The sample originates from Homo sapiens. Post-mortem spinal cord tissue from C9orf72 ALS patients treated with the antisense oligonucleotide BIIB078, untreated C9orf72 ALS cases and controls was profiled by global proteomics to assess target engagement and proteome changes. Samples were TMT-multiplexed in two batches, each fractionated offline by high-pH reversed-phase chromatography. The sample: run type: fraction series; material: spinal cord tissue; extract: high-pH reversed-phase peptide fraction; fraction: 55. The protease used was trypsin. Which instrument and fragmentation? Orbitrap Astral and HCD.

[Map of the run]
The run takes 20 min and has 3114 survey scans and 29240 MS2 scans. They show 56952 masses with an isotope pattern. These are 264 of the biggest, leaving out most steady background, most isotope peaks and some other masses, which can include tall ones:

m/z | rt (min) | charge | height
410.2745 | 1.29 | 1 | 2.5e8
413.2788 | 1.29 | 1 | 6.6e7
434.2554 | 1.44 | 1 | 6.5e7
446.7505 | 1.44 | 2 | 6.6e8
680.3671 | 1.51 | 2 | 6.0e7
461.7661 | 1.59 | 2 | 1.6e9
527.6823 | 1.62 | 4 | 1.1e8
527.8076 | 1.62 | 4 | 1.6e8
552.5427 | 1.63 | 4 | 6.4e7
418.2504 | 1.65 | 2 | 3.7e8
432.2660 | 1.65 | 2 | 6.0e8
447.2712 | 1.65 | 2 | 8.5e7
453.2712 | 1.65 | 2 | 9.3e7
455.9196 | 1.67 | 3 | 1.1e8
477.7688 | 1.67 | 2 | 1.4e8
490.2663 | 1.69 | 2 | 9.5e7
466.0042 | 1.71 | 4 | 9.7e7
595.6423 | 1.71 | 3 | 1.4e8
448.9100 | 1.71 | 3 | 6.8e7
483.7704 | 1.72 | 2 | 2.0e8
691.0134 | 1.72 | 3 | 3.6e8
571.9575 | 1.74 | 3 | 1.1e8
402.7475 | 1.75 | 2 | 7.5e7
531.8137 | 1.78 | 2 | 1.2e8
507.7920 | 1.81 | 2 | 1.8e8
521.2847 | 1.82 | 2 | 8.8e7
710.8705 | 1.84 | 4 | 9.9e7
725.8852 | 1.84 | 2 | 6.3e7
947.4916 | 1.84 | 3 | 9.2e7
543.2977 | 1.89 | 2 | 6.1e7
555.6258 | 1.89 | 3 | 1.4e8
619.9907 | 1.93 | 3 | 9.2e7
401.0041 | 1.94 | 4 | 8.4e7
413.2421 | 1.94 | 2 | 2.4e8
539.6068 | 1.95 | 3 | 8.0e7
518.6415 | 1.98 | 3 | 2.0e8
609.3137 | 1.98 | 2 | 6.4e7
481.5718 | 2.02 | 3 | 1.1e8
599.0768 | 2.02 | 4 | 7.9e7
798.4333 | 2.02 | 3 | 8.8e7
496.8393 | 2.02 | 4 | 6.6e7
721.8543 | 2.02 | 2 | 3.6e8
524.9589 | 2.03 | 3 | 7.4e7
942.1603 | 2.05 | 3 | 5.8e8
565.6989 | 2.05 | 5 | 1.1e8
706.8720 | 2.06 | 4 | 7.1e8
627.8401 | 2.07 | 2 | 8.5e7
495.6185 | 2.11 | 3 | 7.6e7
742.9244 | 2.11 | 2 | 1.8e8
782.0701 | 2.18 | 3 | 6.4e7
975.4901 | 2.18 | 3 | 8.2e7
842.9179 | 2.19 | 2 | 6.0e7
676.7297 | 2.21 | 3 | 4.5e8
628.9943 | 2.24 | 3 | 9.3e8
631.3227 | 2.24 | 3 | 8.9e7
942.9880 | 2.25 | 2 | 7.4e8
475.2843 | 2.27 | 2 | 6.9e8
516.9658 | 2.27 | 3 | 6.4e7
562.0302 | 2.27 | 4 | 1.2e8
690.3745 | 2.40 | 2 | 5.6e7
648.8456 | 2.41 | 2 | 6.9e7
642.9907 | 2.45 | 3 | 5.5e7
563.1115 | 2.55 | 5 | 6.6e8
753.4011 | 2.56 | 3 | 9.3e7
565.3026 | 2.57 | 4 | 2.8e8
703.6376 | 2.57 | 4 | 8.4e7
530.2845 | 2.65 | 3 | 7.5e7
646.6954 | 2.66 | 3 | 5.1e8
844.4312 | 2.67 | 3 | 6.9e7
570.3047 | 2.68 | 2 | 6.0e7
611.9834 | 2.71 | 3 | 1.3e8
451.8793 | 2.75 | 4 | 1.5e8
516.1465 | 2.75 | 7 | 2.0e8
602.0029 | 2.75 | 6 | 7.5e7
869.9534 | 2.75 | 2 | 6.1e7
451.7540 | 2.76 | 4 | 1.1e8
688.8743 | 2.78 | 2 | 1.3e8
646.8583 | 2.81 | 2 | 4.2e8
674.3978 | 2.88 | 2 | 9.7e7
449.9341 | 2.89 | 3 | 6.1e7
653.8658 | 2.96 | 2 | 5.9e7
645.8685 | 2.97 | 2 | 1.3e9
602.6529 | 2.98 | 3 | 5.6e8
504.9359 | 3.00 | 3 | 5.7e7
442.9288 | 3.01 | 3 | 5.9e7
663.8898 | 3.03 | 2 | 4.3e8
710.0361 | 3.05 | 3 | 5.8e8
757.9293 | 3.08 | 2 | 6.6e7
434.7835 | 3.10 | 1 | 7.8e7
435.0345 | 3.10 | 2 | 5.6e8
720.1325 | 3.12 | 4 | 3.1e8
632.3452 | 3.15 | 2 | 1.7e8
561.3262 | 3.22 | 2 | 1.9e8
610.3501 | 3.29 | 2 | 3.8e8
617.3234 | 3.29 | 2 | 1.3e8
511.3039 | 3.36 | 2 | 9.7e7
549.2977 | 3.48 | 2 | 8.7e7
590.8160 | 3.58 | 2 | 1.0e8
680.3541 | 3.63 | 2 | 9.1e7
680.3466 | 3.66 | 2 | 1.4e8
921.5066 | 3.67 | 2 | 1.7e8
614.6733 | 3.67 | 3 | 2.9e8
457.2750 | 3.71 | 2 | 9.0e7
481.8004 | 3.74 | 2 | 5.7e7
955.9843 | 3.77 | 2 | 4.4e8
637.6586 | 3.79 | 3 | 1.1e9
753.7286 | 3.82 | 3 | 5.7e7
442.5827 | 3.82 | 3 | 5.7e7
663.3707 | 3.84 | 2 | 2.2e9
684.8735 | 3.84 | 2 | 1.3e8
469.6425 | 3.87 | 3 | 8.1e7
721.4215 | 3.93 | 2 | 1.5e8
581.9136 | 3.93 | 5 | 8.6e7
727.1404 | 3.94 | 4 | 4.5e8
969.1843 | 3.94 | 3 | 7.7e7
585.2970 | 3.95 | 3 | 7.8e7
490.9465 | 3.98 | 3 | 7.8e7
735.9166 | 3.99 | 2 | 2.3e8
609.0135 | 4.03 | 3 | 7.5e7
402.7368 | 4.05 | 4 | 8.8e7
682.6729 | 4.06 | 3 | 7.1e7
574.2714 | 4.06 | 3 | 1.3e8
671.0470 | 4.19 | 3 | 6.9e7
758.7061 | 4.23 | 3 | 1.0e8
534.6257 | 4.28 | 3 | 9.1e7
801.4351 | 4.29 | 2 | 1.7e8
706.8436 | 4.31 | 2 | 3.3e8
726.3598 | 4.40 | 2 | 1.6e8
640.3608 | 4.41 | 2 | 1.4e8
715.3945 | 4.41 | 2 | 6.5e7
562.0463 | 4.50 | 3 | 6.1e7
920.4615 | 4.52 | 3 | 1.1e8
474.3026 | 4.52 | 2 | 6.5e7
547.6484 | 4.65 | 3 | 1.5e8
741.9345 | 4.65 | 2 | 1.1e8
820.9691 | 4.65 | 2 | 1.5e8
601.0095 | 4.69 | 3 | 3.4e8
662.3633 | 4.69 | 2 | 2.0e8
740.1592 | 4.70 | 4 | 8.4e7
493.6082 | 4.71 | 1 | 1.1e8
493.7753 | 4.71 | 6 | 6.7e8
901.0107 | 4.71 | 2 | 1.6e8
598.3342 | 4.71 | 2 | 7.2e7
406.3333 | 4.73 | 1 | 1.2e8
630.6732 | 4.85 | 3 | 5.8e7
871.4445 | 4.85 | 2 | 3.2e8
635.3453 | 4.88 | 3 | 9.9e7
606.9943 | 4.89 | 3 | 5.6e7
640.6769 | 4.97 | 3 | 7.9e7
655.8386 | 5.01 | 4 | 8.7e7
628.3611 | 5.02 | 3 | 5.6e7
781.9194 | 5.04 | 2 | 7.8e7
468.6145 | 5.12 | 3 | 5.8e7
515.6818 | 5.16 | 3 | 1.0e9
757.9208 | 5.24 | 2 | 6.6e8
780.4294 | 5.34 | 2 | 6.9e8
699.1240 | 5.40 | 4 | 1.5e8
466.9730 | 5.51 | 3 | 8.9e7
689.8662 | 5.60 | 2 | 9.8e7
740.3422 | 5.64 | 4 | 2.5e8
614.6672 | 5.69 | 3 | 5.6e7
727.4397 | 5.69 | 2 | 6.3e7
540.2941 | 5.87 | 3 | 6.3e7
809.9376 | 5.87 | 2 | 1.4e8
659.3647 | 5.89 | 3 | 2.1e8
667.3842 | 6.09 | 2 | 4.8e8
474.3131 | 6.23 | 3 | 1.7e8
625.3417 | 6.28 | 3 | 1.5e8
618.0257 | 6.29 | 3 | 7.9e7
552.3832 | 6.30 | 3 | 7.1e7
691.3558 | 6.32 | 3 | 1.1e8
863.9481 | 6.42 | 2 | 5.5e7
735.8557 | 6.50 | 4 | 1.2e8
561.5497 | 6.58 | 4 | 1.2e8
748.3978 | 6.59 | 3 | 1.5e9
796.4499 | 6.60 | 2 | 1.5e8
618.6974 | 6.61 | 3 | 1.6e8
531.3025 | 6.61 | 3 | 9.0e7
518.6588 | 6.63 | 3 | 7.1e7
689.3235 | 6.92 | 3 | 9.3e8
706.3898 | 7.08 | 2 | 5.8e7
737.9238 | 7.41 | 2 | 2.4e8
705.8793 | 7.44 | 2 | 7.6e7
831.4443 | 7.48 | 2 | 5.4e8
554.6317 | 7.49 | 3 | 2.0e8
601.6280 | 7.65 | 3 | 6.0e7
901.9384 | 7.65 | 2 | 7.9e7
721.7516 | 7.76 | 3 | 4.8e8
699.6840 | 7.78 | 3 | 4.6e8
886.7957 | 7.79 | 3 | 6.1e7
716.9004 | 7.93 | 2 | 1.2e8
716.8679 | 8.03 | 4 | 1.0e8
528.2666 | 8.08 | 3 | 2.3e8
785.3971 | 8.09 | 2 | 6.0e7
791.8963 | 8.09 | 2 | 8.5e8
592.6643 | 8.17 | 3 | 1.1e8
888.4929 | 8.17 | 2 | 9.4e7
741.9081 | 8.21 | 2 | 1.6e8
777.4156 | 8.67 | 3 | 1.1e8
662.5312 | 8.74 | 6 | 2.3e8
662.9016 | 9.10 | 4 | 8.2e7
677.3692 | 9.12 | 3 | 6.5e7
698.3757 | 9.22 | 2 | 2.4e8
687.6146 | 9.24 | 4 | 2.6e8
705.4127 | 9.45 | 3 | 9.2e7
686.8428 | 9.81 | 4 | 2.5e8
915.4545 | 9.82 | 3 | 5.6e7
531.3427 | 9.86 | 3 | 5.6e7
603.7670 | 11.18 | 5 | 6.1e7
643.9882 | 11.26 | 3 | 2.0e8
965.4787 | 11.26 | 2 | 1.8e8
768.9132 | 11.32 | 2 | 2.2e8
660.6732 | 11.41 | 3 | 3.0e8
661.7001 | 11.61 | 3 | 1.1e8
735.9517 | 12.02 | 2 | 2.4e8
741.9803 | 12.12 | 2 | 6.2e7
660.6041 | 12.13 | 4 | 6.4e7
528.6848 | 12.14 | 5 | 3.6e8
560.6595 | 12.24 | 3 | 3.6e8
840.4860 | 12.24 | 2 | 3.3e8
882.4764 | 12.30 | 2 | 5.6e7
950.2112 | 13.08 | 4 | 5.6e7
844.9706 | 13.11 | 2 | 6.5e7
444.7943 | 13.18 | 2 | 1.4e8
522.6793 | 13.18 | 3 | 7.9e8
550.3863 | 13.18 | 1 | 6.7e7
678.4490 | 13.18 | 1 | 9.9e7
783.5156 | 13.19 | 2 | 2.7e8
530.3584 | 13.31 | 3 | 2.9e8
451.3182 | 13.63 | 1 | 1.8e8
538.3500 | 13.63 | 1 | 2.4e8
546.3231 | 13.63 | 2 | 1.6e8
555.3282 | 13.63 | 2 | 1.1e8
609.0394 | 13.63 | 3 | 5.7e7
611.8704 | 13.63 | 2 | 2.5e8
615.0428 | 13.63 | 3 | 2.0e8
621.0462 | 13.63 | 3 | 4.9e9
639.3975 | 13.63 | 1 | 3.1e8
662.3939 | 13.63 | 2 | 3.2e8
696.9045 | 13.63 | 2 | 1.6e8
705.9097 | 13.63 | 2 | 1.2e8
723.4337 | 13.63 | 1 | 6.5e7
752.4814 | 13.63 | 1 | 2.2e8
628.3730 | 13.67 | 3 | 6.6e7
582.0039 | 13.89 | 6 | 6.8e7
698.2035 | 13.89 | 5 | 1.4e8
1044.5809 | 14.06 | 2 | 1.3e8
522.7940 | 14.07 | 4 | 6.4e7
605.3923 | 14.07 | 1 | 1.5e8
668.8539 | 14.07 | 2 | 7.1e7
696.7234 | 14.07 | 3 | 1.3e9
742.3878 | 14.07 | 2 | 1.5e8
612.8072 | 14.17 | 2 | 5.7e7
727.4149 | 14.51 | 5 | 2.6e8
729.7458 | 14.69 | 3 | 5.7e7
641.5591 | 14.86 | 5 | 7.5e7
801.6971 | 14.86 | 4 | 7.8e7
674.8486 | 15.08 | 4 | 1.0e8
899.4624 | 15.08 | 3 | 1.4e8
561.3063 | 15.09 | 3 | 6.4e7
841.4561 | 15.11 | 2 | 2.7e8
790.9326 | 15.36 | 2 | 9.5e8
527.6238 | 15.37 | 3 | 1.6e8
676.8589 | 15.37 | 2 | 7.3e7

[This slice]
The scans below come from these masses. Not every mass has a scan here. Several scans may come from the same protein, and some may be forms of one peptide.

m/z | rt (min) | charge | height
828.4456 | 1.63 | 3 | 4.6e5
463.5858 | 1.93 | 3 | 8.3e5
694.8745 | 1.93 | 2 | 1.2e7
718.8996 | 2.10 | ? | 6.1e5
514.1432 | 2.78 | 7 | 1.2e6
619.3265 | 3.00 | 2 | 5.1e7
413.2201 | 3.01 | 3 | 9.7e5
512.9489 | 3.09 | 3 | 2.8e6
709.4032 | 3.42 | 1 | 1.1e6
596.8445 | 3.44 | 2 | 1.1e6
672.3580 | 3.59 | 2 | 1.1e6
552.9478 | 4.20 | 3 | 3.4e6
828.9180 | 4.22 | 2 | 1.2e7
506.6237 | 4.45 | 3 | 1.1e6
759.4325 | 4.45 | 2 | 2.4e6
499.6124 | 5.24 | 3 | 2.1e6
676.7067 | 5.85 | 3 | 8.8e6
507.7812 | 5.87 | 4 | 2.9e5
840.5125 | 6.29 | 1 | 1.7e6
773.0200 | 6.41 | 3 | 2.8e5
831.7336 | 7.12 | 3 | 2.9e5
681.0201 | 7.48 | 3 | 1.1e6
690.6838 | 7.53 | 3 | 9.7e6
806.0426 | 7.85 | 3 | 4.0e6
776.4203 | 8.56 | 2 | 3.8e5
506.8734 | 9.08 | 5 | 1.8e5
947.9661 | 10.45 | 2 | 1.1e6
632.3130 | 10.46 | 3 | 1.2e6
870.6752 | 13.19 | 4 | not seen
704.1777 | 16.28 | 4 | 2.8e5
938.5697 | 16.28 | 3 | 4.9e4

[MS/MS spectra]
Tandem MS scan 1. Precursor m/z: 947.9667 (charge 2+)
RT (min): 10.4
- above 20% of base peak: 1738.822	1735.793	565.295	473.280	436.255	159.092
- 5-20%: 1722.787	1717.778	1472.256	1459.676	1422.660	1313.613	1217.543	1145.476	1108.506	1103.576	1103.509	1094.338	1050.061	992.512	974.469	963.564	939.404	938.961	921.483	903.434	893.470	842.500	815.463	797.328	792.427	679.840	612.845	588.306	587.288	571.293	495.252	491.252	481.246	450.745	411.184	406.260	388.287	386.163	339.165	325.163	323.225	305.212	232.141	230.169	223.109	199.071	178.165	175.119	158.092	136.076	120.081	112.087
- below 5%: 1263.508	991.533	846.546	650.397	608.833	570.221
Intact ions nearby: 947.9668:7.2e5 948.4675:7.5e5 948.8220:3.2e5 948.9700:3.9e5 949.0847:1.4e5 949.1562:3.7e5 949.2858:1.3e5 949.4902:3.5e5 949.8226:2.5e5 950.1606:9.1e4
Likeliest peptide: [+304.2071]-MELNEAWEDLQGR (prob. 99%)
From: Spectrin alpha chain, erythrocytic 1 (SPTA1, P02549)
Peaks accounted for: 473.280 = y4, 436.255 = b1, 565.295 = b2, 159.092 = immonium W, 305.212 = whole tag, 921.483 = b5, 175.119 = y1, 588.306 = y5, 938.961 = precursor-H2O^2, 974.469 = y8, 1217.543 = y10, 903.434 = y7, 1103.509 = y9, 158.092 = y1-NH3, 792.427 = b4, 232.141 = y2, 112.087 = immonium R-NH3, 1459.676 = y12, 992.512 = b6, 1422.660 = b9, 571.293 = y5-NH3, 893.470 = a5, 1313.613 = y11-NH3, 650.397 = a3

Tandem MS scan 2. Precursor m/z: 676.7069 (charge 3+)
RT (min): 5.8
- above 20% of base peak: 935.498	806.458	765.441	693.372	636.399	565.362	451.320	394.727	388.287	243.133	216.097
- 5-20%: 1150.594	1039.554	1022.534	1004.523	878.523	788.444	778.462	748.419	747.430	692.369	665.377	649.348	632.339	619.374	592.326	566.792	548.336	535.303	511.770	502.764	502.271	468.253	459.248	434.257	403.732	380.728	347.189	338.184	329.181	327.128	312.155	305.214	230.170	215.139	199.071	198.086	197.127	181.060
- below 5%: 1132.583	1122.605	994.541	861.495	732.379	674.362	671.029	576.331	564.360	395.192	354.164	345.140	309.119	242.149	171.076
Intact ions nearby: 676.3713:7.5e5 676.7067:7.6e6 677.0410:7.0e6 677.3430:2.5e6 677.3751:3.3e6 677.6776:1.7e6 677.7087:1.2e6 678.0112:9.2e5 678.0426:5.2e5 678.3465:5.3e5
Likeliest peptide: [+304.2071]-ETGTLESQLEANK[+304.2071] (prob. 99%)
From: Spectrin alpha chain, erythrocytic 1 (SPTA1, P02549)
Peaks accounted for: 693.372 = b4, 806.458 = b5, 636.399 = y3, 451.320 = y1, 565.362 = y2, 765.441 = y4, 935.498 = b6, 243.133 = int LE, 216.097 = int SQ, 434.257 = b1, 305.214 = whole tag, 1022.534 = b7, 592.326 = b3, 1004.523 = b7-H2O, 1150.594 = b8, 878.523 = y5, 778.462 = a5, 747.430 = y4-H2O, 327.128 = int ESQ-H2O, 788.444 = b5-H2O, 619.374 = y3-NH3, 665.377 = a4, 748.419 = y4-NH3, 535.303 = b2, 198.086 = int SQ-H2O, 215.139 = int TL, 329.181 = int SQL, 548.336 = y2-NH3, 197.127 = int TL-H2O, 1132.583 = b8-H2O, 671.029 = precursor-NH3^3, 861.495 = y5-NH3, 242.149 = int QL, 994.541 = a7, 345.140 = int ESQ

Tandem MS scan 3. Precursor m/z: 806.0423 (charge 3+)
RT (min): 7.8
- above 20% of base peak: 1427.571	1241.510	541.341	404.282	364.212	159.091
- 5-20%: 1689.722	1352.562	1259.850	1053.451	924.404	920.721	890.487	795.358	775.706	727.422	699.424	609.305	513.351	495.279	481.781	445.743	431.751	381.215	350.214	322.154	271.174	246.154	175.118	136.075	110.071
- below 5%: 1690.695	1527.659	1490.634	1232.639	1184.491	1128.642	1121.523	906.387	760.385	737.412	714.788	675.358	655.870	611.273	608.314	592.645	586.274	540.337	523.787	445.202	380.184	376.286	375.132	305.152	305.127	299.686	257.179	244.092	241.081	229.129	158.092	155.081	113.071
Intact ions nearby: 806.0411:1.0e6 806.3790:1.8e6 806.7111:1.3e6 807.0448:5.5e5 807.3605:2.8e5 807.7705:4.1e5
Likeliest peptide: [+304.2071]-VHWYVGEGMEEGEFSEAR (prob. 99%)
From: Tubulin alpha-1A chain (TUBA1A, Q71U36) (or a close relative)
Peaks accounted for: 159.091 = immonium W, 541.341 = b2, 364.212 = b3^2, 404.282 = b1, 1427.571 = y13, 1241.510 = y11, 795.358 = y7, 445.743 = b4^2, 924.404 = y8, 271.174 = b2^2, 1053.451 = y9, 110.071 = immonium H, 495.279 = b5^2, 246.154 = y2, 890.487 = b4, 513.351 = a2, 175.118 = y1, 136.075 = immonium Y, 699.424 = a3, 727.422 = b3, 1689.722 = y15, 609.305 = y5, 1352.562 = y12-H2O, 305.152 = y5^2, 376.286 = a1, 375.132 = int GEGM, 445.202 = y4-NH3, 158.092 = y1-NH3, 523.787 = b6^2, 1232.639 = b8, 244.092 = int GEG, 906.387 = y8-H2O, 1121.523 = b17^2, 586.274 = int HWYV, 1184.491 = y10, 229.129 = y2-NH3

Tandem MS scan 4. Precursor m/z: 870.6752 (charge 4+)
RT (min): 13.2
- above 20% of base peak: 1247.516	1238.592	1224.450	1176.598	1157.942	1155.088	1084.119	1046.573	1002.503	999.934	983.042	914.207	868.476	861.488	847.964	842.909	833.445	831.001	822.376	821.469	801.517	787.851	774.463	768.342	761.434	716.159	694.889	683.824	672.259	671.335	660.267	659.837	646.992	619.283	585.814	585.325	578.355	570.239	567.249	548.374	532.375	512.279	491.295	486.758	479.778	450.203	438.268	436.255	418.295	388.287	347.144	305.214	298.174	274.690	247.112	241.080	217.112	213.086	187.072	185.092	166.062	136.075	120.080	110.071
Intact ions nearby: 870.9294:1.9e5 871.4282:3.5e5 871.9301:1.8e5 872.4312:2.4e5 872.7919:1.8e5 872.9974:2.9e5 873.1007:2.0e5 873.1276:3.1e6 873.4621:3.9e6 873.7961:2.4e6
Likeliest peptide: [+42.0106]-AALMTPGTGAPPAPGDFSGEGSQGLPDPSPEPK[+304.2071] (prob. 60%)
From: Thymidine phosphorylase (TYMP, P19971), if the peptide is right
Peaks accounted for: 548.374 = y2, 185.092 = b2, 305.214 = whole tag, 298.174 = b3, 861.488 = y5, 585.814 = y8^2, 479.778 = y6^2, 274.690 = y2^2, 120.080 = immonium F, 774.463 = y4

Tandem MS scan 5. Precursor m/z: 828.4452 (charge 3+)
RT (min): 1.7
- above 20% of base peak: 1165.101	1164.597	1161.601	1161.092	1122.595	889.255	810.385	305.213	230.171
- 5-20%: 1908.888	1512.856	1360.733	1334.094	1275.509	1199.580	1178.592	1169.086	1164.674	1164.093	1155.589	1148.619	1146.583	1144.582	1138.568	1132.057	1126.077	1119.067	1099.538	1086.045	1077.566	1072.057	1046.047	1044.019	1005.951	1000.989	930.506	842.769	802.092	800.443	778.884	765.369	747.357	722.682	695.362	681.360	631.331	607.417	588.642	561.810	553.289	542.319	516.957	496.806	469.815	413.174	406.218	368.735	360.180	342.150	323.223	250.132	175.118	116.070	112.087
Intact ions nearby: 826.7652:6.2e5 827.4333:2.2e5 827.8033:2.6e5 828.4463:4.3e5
Likeliest peptide: [+304.2071]-SK[+304.2071]EEYDQEEERK[+304.2071] selected as M+1 (prob. 50%)
From: Cilia- and flagella-associated protein 36 (CFAP36, Q96G28), if the peptide is right
Peaks accounted for: 305.213 = whole tag, 1122.595 = y6, 561.810 = y6^2, 368.735 = y3^2, 765.369 = y9^2, 112.087 = immonium R-NH3, 1046.047 = y11^2, 607.417 = y2, 1360.733 = b6, 553.289 = y6-NH3^2

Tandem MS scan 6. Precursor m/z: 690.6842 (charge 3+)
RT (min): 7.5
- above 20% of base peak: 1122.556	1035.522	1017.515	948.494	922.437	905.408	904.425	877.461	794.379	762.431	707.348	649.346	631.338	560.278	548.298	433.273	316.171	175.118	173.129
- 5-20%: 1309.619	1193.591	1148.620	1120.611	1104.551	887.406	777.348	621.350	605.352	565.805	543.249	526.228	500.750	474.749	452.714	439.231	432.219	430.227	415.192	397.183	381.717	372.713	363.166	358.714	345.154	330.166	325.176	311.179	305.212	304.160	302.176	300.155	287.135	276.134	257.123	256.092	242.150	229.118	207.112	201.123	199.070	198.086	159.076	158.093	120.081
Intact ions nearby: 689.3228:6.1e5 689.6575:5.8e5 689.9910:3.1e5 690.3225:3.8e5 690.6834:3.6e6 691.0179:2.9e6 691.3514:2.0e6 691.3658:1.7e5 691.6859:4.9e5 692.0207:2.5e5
Likeliest peptide: [+304.2071]-QDTLDASLQSFQQER (prob. 99%)
From: Spectrin alpha chain, erythrocytic 1 (SPTA1, P02549)
Peaks accounted for: 794.379 = y6, 649.346 = b3, 922.437 = y7, 548.298 = b2, 877.461 = b5, 1035.522 = b7, 1017.515 = b7-H2O, 175.118 = y1, 631.338 = b3-H2O, 905.408 = y7-NH3, 433.273 = b1, 707.348 = y5, 904.425 = y7-H2O, 762.431 = b4, 948.494 = b6, 173.129 = int SL-CO, 560.278 = y4, 1122.556 = y9, 432.219 = y3, 120.081 = immonium F, 229.118 = int LD, 304.160 = y2, 159.076 = int AS, 543.249 = y4-NH3, 363.166 = int QSF, 415.192 = y3-NH3, 257.123 = int QQ, 1104.551 = y9-H2O, 1193.591 = y10, 201.123 = int SL, 777.348 = y6-NH3, 452.714 = y7-H2O^2, 1120.611 = a8, 300.155 = int LDA, 330.166 = int DTL, 621.350 = a3, 158.093 = y1-NH3, 287.135 = y2-NH3, 345.154 = int QSF-H2O, 276.134 = int FQ, 1148.620 = b8, 242.150 = int LQ, 305.212 = whole tag

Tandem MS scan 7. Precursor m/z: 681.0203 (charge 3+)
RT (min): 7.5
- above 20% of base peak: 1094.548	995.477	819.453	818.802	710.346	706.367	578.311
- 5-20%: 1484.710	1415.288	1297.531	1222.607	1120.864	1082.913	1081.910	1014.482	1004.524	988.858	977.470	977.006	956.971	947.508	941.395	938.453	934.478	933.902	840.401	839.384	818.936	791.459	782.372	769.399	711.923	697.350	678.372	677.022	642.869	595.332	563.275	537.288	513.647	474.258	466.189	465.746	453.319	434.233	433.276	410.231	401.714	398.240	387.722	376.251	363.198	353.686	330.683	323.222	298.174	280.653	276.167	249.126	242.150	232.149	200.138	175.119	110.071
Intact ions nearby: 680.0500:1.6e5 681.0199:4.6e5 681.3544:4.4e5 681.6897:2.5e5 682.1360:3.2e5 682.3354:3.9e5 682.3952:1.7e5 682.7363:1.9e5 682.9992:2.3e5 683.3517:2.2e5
Likeliest peptide: [+304.2071]-ASDQLQVGVEFEASTR (prob. 99%)
From: Mitochondrial import receptor subunit TOM40 homolog (TOMM40, O96008)
Peaks accounted for: 706.367 = b4, 995.477 = y9, 1094.548 = y10, 819.453 = b5, 578.311 = b3, 710.346 = y6, 839.384 = y7, 678.372 = a4, 938.453 = y8, 376.251 = b1, 947.508 = b6, 175.119 = y1, 434.233 = y4, 363.198 = y3, 563.275 = y5, 791.459 = a5, 977.470 = y9-H2O, 1222.607 = y11, 276.167 = y2, 398.240 = int LQVG, 242.150 = int QL

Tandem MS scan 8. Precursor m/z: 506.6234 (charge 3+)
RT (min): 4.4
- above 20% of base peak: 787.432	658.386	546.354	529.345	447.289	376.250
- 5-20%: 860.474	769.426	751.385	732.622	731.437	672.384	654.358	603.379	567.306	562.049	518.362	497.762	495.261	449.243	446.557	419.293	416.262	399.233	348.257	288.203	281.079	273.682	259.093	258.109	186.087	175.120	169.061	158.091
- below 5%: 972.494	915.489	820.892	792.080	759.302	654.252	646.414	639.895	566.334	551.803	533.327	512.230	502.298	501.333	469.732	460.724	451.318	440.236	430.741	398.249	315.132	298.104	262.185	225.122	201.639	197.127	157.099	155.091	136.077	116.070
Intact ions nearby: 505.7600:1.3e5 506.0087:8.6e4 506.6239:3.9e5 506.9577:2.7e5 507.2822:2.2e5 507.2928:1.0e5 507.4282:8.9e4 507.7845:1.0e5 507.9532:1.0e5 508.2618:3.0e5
Likeliest peptide: [+304.2071]-AAVGQEEIQLR (prob. 99%)
From: Spectrin alpha chain, erythrocytic 1 (SPTA1, P02549)
Peaks accounted for: 447.289 = b2, 546.354 = b3, 787.432 = y6, 658.386 = y5, 376.250 = b1, 529.345 = y4, 175.120 = y1, 288.203 = y2, 186.087 = int GQ, 416.262 = y3, 449.243 = y7-H2O^2, 603.379 = b4, 769.426 = y6-H2O, 731.437 = b5, 399.233 = y3-NH3, 259.093 = int EE, 518.362 = a3, 348.257 = a1, 419.293 = a2, 158.091 = y1-NH3, 860.474 = b6, 258.109 = int QE, 398.249 = y3-H2O, 157.099 = int VG, 315.132 = int GQE, 915.489 = y7

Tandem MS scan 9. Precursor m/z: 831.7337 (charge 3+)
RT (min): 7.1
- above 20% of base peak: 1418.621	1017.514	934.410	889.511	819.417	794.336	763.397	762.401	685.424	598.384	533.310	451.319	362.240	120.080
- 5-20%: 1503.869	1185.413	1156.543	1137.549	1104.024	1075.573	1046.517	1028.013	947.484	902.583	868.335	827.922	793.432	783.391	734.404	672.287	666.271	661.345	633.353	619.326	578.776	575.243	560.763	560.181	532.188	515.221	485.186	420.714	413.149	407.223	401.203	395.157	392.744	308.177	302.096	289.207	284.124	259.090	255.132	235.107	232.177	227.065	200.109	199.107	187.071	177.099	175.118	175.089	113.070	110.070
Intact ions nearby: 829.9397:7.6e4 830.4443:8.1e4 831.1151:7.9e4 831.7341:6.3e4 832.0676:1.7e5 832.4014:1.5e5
Likeliest peptide: [+304.2071]-GPSSEGPEEEDGEGFSFK[+304.2071] (prob. 99%)
From: Matrix-remodeling-associated protein 7 (MXRA7, P84157)
Peaks accounted for: 451.319 = y1, 889.511 = y5, 819.417 = b6, 598.384 = y2, 362.240 = b1, 120.080 = immonium F, 685.424 = y3, 1418.621 = b11, 762.401 = b5, 633.353 = b4, 284.124 = int EGP, 734.404 = a5, 302.096 = int EDG, 485.186 = int PEEE, 1156.543 = b9-H2O, 1075.573 = y7

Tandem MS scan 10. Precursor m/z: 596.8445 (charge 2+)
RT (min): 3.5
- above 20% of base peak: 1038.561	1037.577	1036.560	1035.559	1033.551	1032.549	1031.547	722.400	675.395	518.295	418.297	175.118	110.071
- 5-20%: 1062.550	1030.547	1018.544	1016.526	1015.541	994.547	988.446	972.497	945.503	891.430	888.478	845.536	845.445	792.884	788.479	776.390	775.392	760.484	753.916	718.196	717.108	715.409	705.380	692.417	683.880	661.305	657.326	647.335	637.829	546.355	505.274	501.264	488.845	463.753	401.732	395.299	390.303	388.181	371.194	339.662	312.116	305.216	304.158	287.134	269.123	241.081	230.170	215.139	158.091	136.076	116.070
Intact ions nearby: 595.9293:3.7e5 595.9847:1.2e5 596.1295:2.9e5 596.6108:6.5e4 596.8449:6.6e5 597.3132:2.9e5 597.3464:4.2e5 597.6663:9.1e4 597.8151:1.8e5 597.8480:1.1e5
Likeliest peptide: [+304.2071]-IQEITER (prob. 90%) / [+304.2071]-IQELTER (prob. 5%)
From: Spectrin alpha chain, erythrocytic 1 (SPTA1, P02549) (or a close relative)
Peaks accounted for, taking the likeliest candidate: 175.118 = y1, 675.395 = b3, 518.295 = y4, 418.297 = b1, 546.355 = b2, 390.303 = a1, 388.181 = y3-NH3, 304.158 = y2, 501.264 = y4-NH3, 760.484 = a4, 287.134 = y2-NH3, 647.335 = y5, 371.194 = int QEI, 158.091 = y1-NH3, 788.479 = b4, 775.392 = y6

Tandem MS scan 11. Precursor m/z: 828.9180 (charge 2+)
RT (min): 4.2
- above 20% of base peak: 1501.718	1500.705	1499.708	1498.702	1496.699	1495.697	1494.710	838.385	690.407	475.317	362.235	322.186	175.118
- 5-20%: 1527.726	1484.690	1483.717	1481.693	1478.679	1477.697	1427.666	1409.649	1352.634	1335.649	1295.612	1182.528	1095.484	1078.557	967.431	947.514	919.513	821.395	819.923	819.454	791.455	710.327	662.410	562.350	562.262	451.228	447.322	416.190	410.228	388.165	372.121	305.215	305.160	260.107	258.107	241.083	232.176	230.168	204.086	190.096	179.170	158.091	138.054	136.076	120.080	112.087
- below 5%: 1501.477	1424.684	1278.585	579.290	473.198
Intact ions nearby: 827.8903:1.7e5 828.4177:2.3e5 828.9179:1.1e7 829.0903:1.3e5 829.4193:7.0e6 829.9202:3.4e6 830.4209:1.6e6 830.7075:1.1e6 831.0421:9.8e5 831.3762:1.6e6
Likeliest peptide: [+304.2071]-GISQEQMQEFR (prob. 99%)
From: Alpha-actinin-4 (ACTN4, O43707)
Peaks accounted for: 322.186 = y2, 175.118 = y1, 838.385 = y6, 362.235 = b1, 475.317 = b2, 690.407 = b4, 447.322 = a2, 1182.528 = y9, 947.514 = b6, 819.454 = b5, 710.327 = y5, 158.091 = y1-NH3, 562.350 = b3, 120.080 = immonium F, 819.923 = precursor-H2O^2, 1295.612 = y10, 919.513 = a6, 1095.484 = y8, 1078.557 = b7, 967.431 = y7, 305.160 = y2-NH3, 305.215 = whole tag, 112.087 = immonium R-NH3, 791.455 = a5, 388.165 = int QMQ, 662.410 = a4, 562.262 = y4-NH3, 1335.649 = b9, 451.228 = y3, 473.198 = int SQEQ, 1278.585 = y10-NH3, 579.290 = y4

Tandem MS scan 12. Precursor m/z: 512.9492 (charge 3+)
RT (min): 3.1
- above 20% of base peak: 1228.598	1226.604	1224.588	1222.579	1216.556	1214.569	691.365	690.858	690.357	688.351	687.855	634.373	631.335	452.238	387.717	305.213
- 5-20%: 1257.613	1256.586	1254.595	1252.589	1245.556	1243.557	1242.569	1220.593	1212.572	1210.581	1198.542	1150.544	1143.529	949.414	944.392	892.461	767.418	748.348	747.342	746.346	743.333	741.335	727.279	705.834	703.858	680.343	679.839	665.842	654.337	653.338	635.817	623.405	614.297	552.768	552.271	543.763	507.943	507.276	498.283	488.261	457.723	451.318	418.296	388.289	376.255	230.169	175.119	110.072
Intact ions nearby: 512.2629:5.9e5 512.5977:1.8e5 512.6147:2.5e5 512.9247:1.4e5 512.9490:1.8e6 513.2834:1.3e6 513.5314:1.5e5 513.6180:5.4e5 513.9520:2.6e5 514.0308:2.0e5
Likeliest peptide: [+304.2071]-ITDEEATK[+304.2071] plus a sodium ion in place of a proton (+21.982 Da), site not determined (prob. 40%)
From: ATP-dependent 6-phosphofructokinase, muscle type (PFKM, P08237), if the peptide is right
Peaks accounted for: 452.238 = y5^2, 634.373 = b3, 305.213 = whole tag, 387.717 = y4^2, 451.318 = y1, 418.296 = b1, 507.276 = precursor-NH3^3, 623.405 = y3

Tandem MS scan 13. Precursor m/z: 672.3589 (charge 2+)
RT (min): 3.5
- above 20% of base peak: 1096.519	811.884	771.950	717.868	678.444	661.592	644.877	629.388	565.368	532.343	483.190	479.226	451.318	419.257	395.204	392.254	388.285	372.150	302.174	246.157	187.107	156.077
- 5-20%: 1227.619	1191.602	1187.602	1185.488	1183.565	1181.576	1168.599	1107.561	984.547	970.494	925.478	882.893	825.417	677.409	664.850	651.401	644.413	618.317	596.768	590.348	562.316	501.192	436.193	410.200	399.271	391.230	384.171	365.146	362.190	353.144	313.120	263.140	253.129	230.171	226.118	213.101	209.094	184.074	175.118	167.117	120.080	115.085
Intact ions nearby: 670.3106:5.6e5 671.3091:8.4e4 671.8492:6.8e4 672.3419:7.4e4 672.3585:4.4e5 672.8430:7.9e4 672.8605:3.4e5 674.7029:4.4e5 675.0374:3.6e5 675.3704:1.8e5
Likeliest peptide: unassigned

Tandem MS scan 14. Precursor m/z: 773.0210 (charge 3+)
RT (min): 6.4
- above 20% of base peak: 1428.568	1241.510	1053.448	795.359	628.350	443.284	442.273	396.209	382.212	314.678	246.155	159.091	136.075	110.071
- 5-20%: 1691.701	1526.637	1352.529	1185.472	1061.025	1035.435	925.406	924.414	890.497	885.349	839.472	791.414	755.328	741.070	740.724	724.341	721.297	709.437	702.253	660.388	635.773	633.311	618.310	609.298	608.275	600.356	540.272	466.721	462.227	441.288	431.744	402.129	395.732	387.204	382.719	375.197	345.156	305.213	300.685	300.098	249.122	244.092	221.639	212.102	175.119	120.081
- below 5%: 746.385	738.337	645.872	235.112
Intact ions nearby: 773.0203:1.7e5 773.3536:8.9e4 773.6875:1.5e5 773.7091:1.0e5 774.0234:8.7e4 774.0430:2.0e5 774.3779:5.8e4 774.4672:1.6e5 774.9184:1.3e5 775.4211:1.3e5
Compared with scan 3, the neutral mass is about 99.06 Da lighter. The peaks in common include that scan's y1, y2, y5, y7, y8, y9 and y11. Moved by the same mass, divided by the ion's charge: that scan's b2 to 442.273 (b1 here), b2^2 to 221.639 (b1^2 here), b3 to 628.350 (b2 here), b3^2 to 314.678 (b2^2 here), b4 to 791.414 (b3 here).
Likeliest peptide: [+304.2071]-HWYVGEGMEEGEFSEAR (prob. 99%)
From: Tubulin alpha-1A chain (TUBA1A, Q71U36) (or a close relative)
Peaks accounted for: 442.273 = b1, 159.091 = immonium W, 314.678 = b2^2, 628.350 = b2, 396.209 = b3^2, 1241.510 = y11, 1053.448 = y9, 136.075 = immonium Y, 110.071 = immonium H, 246.155 = y2, 795.359 = y7, 609.298 = y5, 600.356 = a2, 244.092 = int GEG, 175.119 = y1, 305.213 = whole tag, 791.414 = b3, 120.081 = immonium F, 221.639 = b1^2, 462.227 = y4, 375.197 = y3, 387.204 = b3-H2O^2, 924.414 = y8, 1035.435 = y9-H2O, 1352.529 = y12-H2O, 1526.637 = y14, 738.337 = y6

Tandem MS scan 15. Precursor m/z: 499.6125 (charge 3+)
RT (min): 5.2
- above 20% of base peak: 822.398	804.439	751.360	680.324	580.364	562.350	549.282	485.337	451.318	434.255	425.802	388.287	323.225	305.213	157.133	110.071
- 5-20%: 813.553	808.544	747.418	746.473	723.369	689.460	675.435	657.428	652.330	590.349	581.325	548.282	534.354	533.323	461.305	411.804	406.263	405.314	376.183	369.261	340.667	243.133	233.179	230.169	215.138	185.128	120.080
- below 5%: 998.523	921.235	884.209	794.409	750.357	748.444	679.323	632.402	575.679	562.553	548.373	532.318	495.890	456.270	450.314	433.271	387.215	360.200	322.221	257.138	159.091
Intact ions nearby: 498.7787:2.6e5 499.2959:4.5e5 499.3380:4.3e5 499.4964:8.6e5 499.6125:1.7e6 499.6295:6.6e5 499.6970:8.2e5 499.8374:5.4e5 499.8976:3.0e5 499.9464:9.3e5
Likeliest peptide: [+304.2071]-EDMAALE[-18.0106]K[+304.2071] (prob. 85%)
From: Tubulin alpha-1A chain (TUBA1A, Q71U36) (or a close relative)
Peaks accounted for: 549.282 = b2, 751.360 = b4, 822.398 = b5, 680.324 = b3, 305.213 = whole tag, 562.350 = y2, 434.255 = b1, 451.318 = y1, 157.133 = int AL-CO, 723.369 = a4, 657.428 = y3-H2O, 652.330 = a3, 185.128 = int AL, 675.435 = y3, 746.473 = y4, 406.263 = a1

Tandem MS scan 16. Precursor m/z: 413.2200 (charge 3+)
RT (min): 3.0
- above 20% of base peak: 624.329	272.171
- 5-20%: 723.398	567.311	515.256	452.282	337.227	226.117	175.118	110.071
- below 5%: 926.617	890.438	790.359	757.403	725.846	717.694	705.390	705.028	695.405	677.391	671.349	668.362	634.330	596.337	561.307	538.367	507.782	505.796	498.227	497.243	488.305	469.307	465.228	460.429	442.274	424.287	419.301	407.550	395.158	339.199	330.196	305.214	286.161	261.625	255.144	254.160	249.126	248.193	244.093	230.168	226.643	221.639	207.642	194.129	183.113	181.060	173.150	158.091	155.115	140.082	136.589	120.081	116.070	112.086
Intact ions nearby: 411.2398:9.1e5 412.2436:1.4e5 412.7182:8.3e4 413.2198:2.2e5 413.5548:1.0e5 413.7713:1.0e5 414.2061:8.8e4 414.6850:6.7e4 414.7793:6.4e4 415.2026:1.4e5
Likeliest peptide: [+304.2071]-FDGVQDPR (prob. 98%)
From: Membrane-associated progesterone receptor component 1 (PGRMC1, O00264)
Peaks accounted for: 272.171 = y2, 624.329 = b3, 515.256 = y4, 175.118 = y1, 567.311 = b2, 452.282 = b1, 723.398 = b4, 255.144 = y2-NH3, 424.287 = a1, 305.214 = whole tag, 120.081 = immonium F, 705.390 = b4-H2O, 671.349 = y6, 254.160 = y2-H2O, 498.227 = y4-NH3, 249.126 = y4-H2O^2, 244.093 = int QD, 596.337 = a3, 112.086 = immonium R-NH3, 497.243 = y4-H2O, 136.589 = y2^2, 695.405 = a4, 158.091 = y1-NH3

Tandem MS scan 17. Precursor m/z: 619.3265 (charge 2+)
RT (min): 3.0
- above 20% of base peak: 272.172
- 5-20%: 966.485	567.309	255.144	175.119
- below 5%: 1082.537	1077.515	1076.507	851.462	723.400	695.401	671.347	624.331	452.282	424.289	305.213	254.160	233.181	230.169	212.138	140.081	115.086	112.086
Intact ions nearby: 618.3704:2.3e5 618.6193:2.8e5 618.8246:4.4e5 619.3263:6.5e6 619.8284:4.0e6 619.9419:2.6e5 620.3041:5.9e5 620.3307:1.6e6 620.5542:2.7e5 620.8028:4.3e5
Same neutral mass as scan 16, at another charge and at about the same time. The peaks in common include scan 16's b1, b2, b3, b4, y1, y2 and y6.
Likeliest peptide: [+304.2071]-FDGVQDPR (prob. 99%)
From: Membrane-associated progesterone receptor component 1 (PGRMC1, O00264)
Peaks accounted for: 272.172 = y2, 175.119 = y1, 966.485 = b6, 255.144 = y2-NH3, 567.309 = b2, 254.160 = y2-H2O, 624.331 = b3, 723.400 = b4, 452.282 = b1, 695.401 = a4, 671.347 = y6, 112.086 = immonium R-NH3, 305.213 = whole tag, 851.462 = b5, 424.289 = a1

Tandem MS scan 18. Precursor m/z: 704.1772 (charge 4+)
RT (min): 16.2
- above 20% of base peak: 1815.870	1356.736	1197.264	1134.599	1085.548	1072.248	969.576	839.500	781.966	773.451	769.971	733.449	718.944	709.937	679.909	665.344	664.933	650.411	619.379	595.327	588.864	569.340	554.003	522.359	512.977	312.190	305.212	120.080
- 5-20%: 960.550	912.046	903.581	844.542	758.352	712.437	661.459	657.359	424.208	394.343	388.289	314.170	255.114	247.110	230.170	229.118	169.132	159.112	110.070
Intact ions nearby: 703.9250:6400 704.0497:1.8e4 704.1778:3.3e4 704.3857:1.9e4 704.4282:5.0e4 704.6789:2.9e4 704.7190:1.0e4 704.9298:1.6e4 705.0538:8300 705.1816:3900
Likeliest peptide: [+304.2071]-K[+304.2071]LPNDFLTSVVDLIGAAK[+304.2071] (prob. 90%)
From: Connector enhancer of kinase suppressor of ras 2 (CNKSR2, Q8WXI2)
Peaks accounted for: 588.864 = b5^2, 650.411 = y4, 718.944 = b7^2, 522.359 = y2, 709.937 = b7-H2O^2, 120.080 = immonium F, 969.576 = b12^2, 305.212 = whole tag, 912.046 = b11^2, 960.550 = b12-H2O^2, 314.170 = int VVD

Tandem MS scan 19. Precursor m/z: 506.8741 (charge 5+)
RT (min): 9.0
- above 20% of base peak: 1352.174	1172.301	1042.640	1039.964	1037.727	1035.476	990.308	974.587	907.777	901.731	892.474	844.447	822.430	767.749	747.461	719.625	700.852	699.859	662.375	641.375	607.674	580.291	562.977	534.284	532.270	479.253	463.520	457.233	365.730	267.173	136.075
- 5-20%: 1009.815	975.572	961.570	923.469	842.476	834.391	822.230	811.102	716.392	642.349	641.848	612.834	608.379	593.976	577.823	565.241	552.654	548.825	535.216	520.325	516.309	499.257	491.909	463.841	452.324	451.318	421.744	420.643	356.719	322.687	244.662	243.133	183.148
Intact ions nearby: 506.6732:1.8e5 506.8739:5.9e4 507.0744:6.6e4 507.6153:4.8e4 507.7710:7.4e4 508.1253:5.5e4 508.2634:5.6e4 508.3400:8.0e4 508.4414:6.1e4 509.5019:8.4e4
Likeliest peptide: [+304.2071]-AGTQIENIDEDFRDGLK[+304.2071] selected as M+1 (prob. 85%)
From: Alpha-actinin-4 (ACTN4, O43707)
Peaks accounted for: 662.375 = b4, 699.859 = y9^2, 577.823 = y7^2, 642.349 = y8^2, 516.309 = b3-H2O, 451.318 = y1

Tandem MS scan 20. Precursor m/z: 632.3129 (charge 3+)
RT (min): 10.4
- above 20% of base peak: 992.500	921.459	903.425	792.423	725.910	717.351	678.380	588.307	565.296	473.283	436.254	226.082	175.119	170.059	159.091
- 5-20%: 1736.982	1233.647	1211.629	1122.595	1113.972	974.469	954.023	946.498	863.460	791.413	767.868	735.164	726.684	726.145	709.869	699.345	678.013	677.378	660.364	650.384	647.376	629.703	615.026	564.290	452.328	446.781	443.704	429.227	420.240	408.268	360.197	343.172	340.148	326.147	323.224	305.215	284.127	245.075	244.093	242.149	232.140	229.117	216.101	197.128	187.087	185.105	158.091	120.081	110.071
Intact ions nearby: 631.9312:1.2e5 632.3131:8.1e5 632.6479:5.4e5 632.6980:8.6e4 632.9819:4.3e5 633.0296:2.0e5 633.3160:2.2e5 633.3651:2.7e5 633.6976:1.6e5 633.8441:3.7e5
Same neutral mass as scan 1, in a different charge state and at about the same time. Shared peaks include scan 1's b4, b6, y1, y2, y4, y5, y7 and y8.
Likeliest peptide: [+304.2071]-MELNEAWEDLQGR (prob. 99%)
From: Spectrin alpha chain, erythrocytic 1 (SPTA1, P02549)
Peaks accounted for: 159.091 = immonium W, 565.296 = b2, 903.425 = y7, 678.380 = b3, 792.423 = b4, 473.283 = y4, 436.254 = b1, 588.307 = y5, 717.351 = y6, 921.459 = b5, 992.500 = b6, 175.119 = y1, 226.082 = int NE-H2O, 974.469 = y8, 305.215 = whole tag, 244.093 = int NE, 360.197 = y3, 699.345 = y6-H2O, 232.140 = y2, 443.704 = y7-NH3^2, 660.364 = b3-H2O, 343.172 = y3-NH3, 242.149 = int LQ, 650.384 = a3, 158.091 = y1-NH3, 229.117 = int DL, 245.075 = int ED

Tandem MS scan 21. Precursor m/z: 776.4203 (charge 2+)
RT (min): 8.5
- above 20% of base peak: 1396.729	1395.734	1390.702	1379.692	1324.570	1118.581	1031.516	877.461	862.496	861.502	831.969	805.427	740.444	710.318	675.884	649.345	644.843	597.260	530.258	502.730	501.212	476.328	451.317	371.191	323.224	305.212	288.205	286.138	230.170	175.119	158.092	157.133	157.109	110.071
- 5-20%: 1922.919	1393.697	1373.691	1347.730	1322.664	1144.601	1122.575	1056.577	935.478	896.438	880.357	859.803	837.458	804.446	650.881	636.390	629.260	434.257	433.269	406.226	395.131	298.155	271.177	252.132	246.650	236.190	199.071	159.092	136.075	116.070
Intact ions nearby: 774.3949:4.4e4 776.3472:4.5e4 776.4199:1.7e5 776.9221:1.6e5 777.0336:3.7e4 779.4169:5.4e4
Likeliest peptide: [+304.2071]-EIAEGMISEIR (prob. 90%)
From: Endothelin-converting enzyme 2 (ECE2, P0DPD6) (or a close relative)
Peaks accounted for: 1118.581 = y10, 288.205 = y2, 805.427 = y7, 305.212 = whole tag, 175.119 = y1, 157.109 = y1-H2O, 158.092 = y1-NH3, 804.446 = b5, 935.478 = b6, 271.177 = y2-NH3, 434.257 = b1

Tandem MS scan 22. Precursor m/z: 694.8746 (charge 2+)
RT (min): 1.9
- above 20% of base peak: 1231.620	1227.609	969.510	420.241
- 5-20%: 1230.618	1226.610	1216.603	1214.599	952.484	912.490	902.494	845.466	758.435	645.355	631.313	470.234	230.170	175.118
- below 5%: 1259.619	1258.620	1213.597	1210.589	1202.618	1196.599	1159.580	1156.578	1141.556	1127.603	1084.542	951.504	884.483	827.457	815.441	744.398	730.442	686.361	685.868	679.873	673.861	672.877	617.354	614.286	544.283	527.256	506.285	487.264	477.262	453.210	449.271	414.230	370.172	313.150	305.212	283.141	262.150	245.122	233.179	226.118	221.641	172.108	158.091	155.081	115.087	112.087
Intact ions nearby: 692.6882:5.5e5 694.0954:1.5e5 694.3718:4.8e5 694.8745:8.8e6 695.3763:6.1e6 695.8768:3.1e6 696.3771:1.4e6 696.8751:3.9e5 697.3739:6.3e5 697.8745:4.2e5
Likeliest peptide: [+304.2071]-DGPALSGPQSR (prob. 99%)
From: Thymidine phosphorylase (TYMP, P19971)
Peaks accounted for: 969.510 = y10, 420.241 = b1, 645.355 = b4, 758.435 = b5, 902.494 = b7, 912.490 = y9, 175.118 = y1, 845.466 = b6, 470.234 = y4-NH3, 631.313 = y6, 952.484 = y10-NH3, 527.256 = y5-NH3, 685.868 = precursor-H2O^2, 226.118 = int PQ, 744.398 = y7, 305.212 = whole tag, 477.262 = b2, 487.264 = y4, 112.087 = immonium R-NH3, 614.286 = y6-NH3, 544.283 = y5, 951.504 = y10-H2O, 730.442 = a5, 313.150 = int PQS, 827.457 = b6-H2O, 370.172 = int SGPQ, 158.091 = y1-NH3, 884.483 = b7-H2O, 617.354 = a4, 815.441 = y8, 262.150 = y2, 283.141 = int GPQ, 686.361 = precursor-NH3^2, 1127.603 = b9, 155.081 = int GP, 245.122 = y2-NH3, 449.271 = a2

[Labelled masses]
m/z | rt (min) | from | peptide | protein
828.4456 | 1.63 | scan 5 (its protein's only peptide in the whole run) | [+304.2071]-SK[+304.2071]EEYDQEEERK[+304.2071] selected as M+1 (only a guess) | CFAP36, if the peptide is right (rests on one peptide)
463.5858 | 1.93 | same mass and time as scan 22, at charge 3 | [+304.2071]-DGPALSGPQSR | TYMP
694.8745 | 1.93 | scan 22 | [+304.2071]-DGPALSGPQSR | TYMP
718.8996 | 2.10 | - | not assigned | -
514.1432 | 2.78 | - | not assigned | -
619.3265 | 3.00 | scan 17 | [+304.2071]-FDGVQDPR | PGRMC1
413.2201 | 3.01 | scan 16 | [+304.2071]-FDGVQDPR | PGRMC1
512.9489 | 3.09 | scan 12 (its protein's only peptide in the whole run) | [+304.2071]-ITDEEATK[+304.2071] and a sodium ion in place of a proton (+21.982 Da), position not fixed by the fragments (only a guess) | PFKM, if the peptide is right (rests on one peptide)
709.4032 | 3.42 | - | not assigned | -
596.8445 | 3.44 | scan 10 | [+304.2071]-IQEITER | SPTA1 (or a close relative)
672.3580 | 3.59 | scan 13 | not assigned | -
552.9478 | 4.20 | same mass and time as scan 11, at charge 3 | [+304.2071]-GISQEQMQEFR | ACTN4
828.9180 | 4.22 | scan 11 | [+304.2071]-GISQEQMQEFR | ACTN4
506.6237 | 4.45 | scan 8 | [+304.2071]-AAVGQEEIQLR | SPTA1
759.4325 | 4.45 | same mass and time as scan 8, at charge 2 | [+304.2071]-AAVGQEEIQLR | SPTA1
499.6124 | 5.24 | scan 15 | [+304.2071]-EDMAALE[-18.0106]K[+304.2071] | TUBA1A (or a close relative)
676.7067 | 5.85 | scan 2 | [+304.2071]-ETGTLESQLEANK[+304.2071] | SPTA1
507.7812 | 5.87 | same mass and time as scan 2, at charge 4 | [+304.2071]-ETGTLESQLEANK[+304.2071] | SPTA1
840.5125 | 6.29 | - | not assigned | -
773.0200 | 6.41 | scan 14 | [+304.2071]-HWYVGEGMEEGEFSEAR | TUBA1A (or a close relative)
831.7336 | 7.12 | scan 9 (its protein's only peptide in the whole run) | [+304.2071]-GPSSEGPEEEDGEGFSFK[+304.2071] | MXRA7 (rests on one peptide)
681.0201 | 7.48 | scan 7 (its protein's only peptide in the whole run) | [+304.2071]-ASDQLQVGVEFEASTR | TOMM40 (rests on one peptide)
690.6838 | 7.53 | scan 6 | [+304.2071]-QDTLDASLQSFQQER | SPTA1
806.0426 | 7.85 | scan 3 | [+304.2071]-VHWYVGEGMEEGEFSEAR | TUBA1A (or a close relative)
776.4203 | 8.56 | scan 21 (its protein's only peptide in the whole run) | [+304.2071]-EIAEGMISEIR | ECE2 (or a close relative) (rests on one peptide)
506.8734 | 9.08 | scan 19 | [+304.2071]-AGTQIENIDEDFRDGLK[+304.2071] selected as M+1 | ACTN4
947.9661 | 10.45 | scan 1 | [+304.2071]-MELNEAWEDLQGR | SPTA1
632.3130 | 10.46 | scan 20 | [+304.2071]-MELNEAWEDLQGR | SPTA1
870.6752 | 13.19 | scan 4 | [+42.0106]-AALMTPGTGAPPAPGDFSGEGSQGLPDPSPEPK[+304.2071] (uncertain) | TYMP, if the peptide is right
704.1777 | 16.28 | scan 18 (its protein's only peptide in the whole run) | [+304.2071]-K[+304.2071]LPNDFLTSVVDLIGAAK[+304.2071] | CNKSR2 (rests on one peptide)
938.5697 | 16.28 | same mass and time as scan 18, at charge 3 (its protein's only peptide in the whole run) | [+304.2071]-K[+304.2071]LPNDFLTSVVDLIGAAK[+304.2071] | CNKSR2 (rests on one peptide)

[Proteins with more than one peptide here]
- Scans 1, 2, 6, 8, 10 and 20: 5 peptides of Spectrin alpha chain, erythrocytic 1 (SPTA1, P02549). These scans cover residues 849-855, 1265-1277, 1783-1793, 1970-1984 and 2188-2200 of its 2419 residues. 1 of the peptides could also come from a close relative.
- Scans 3, 14 and 15: 3 peptides of Tubulin alpha-1A chain (TUBA1A, Q71U36). These scans cover residues 405-430 of its 451 residues. Each could also come from a close relative.
- Scans 11 and 19: 2 peptides of Alpha-actinin-4 (ACTN4, O43707). These scans cover residues 67-83 and 761-771 of its 911 residues.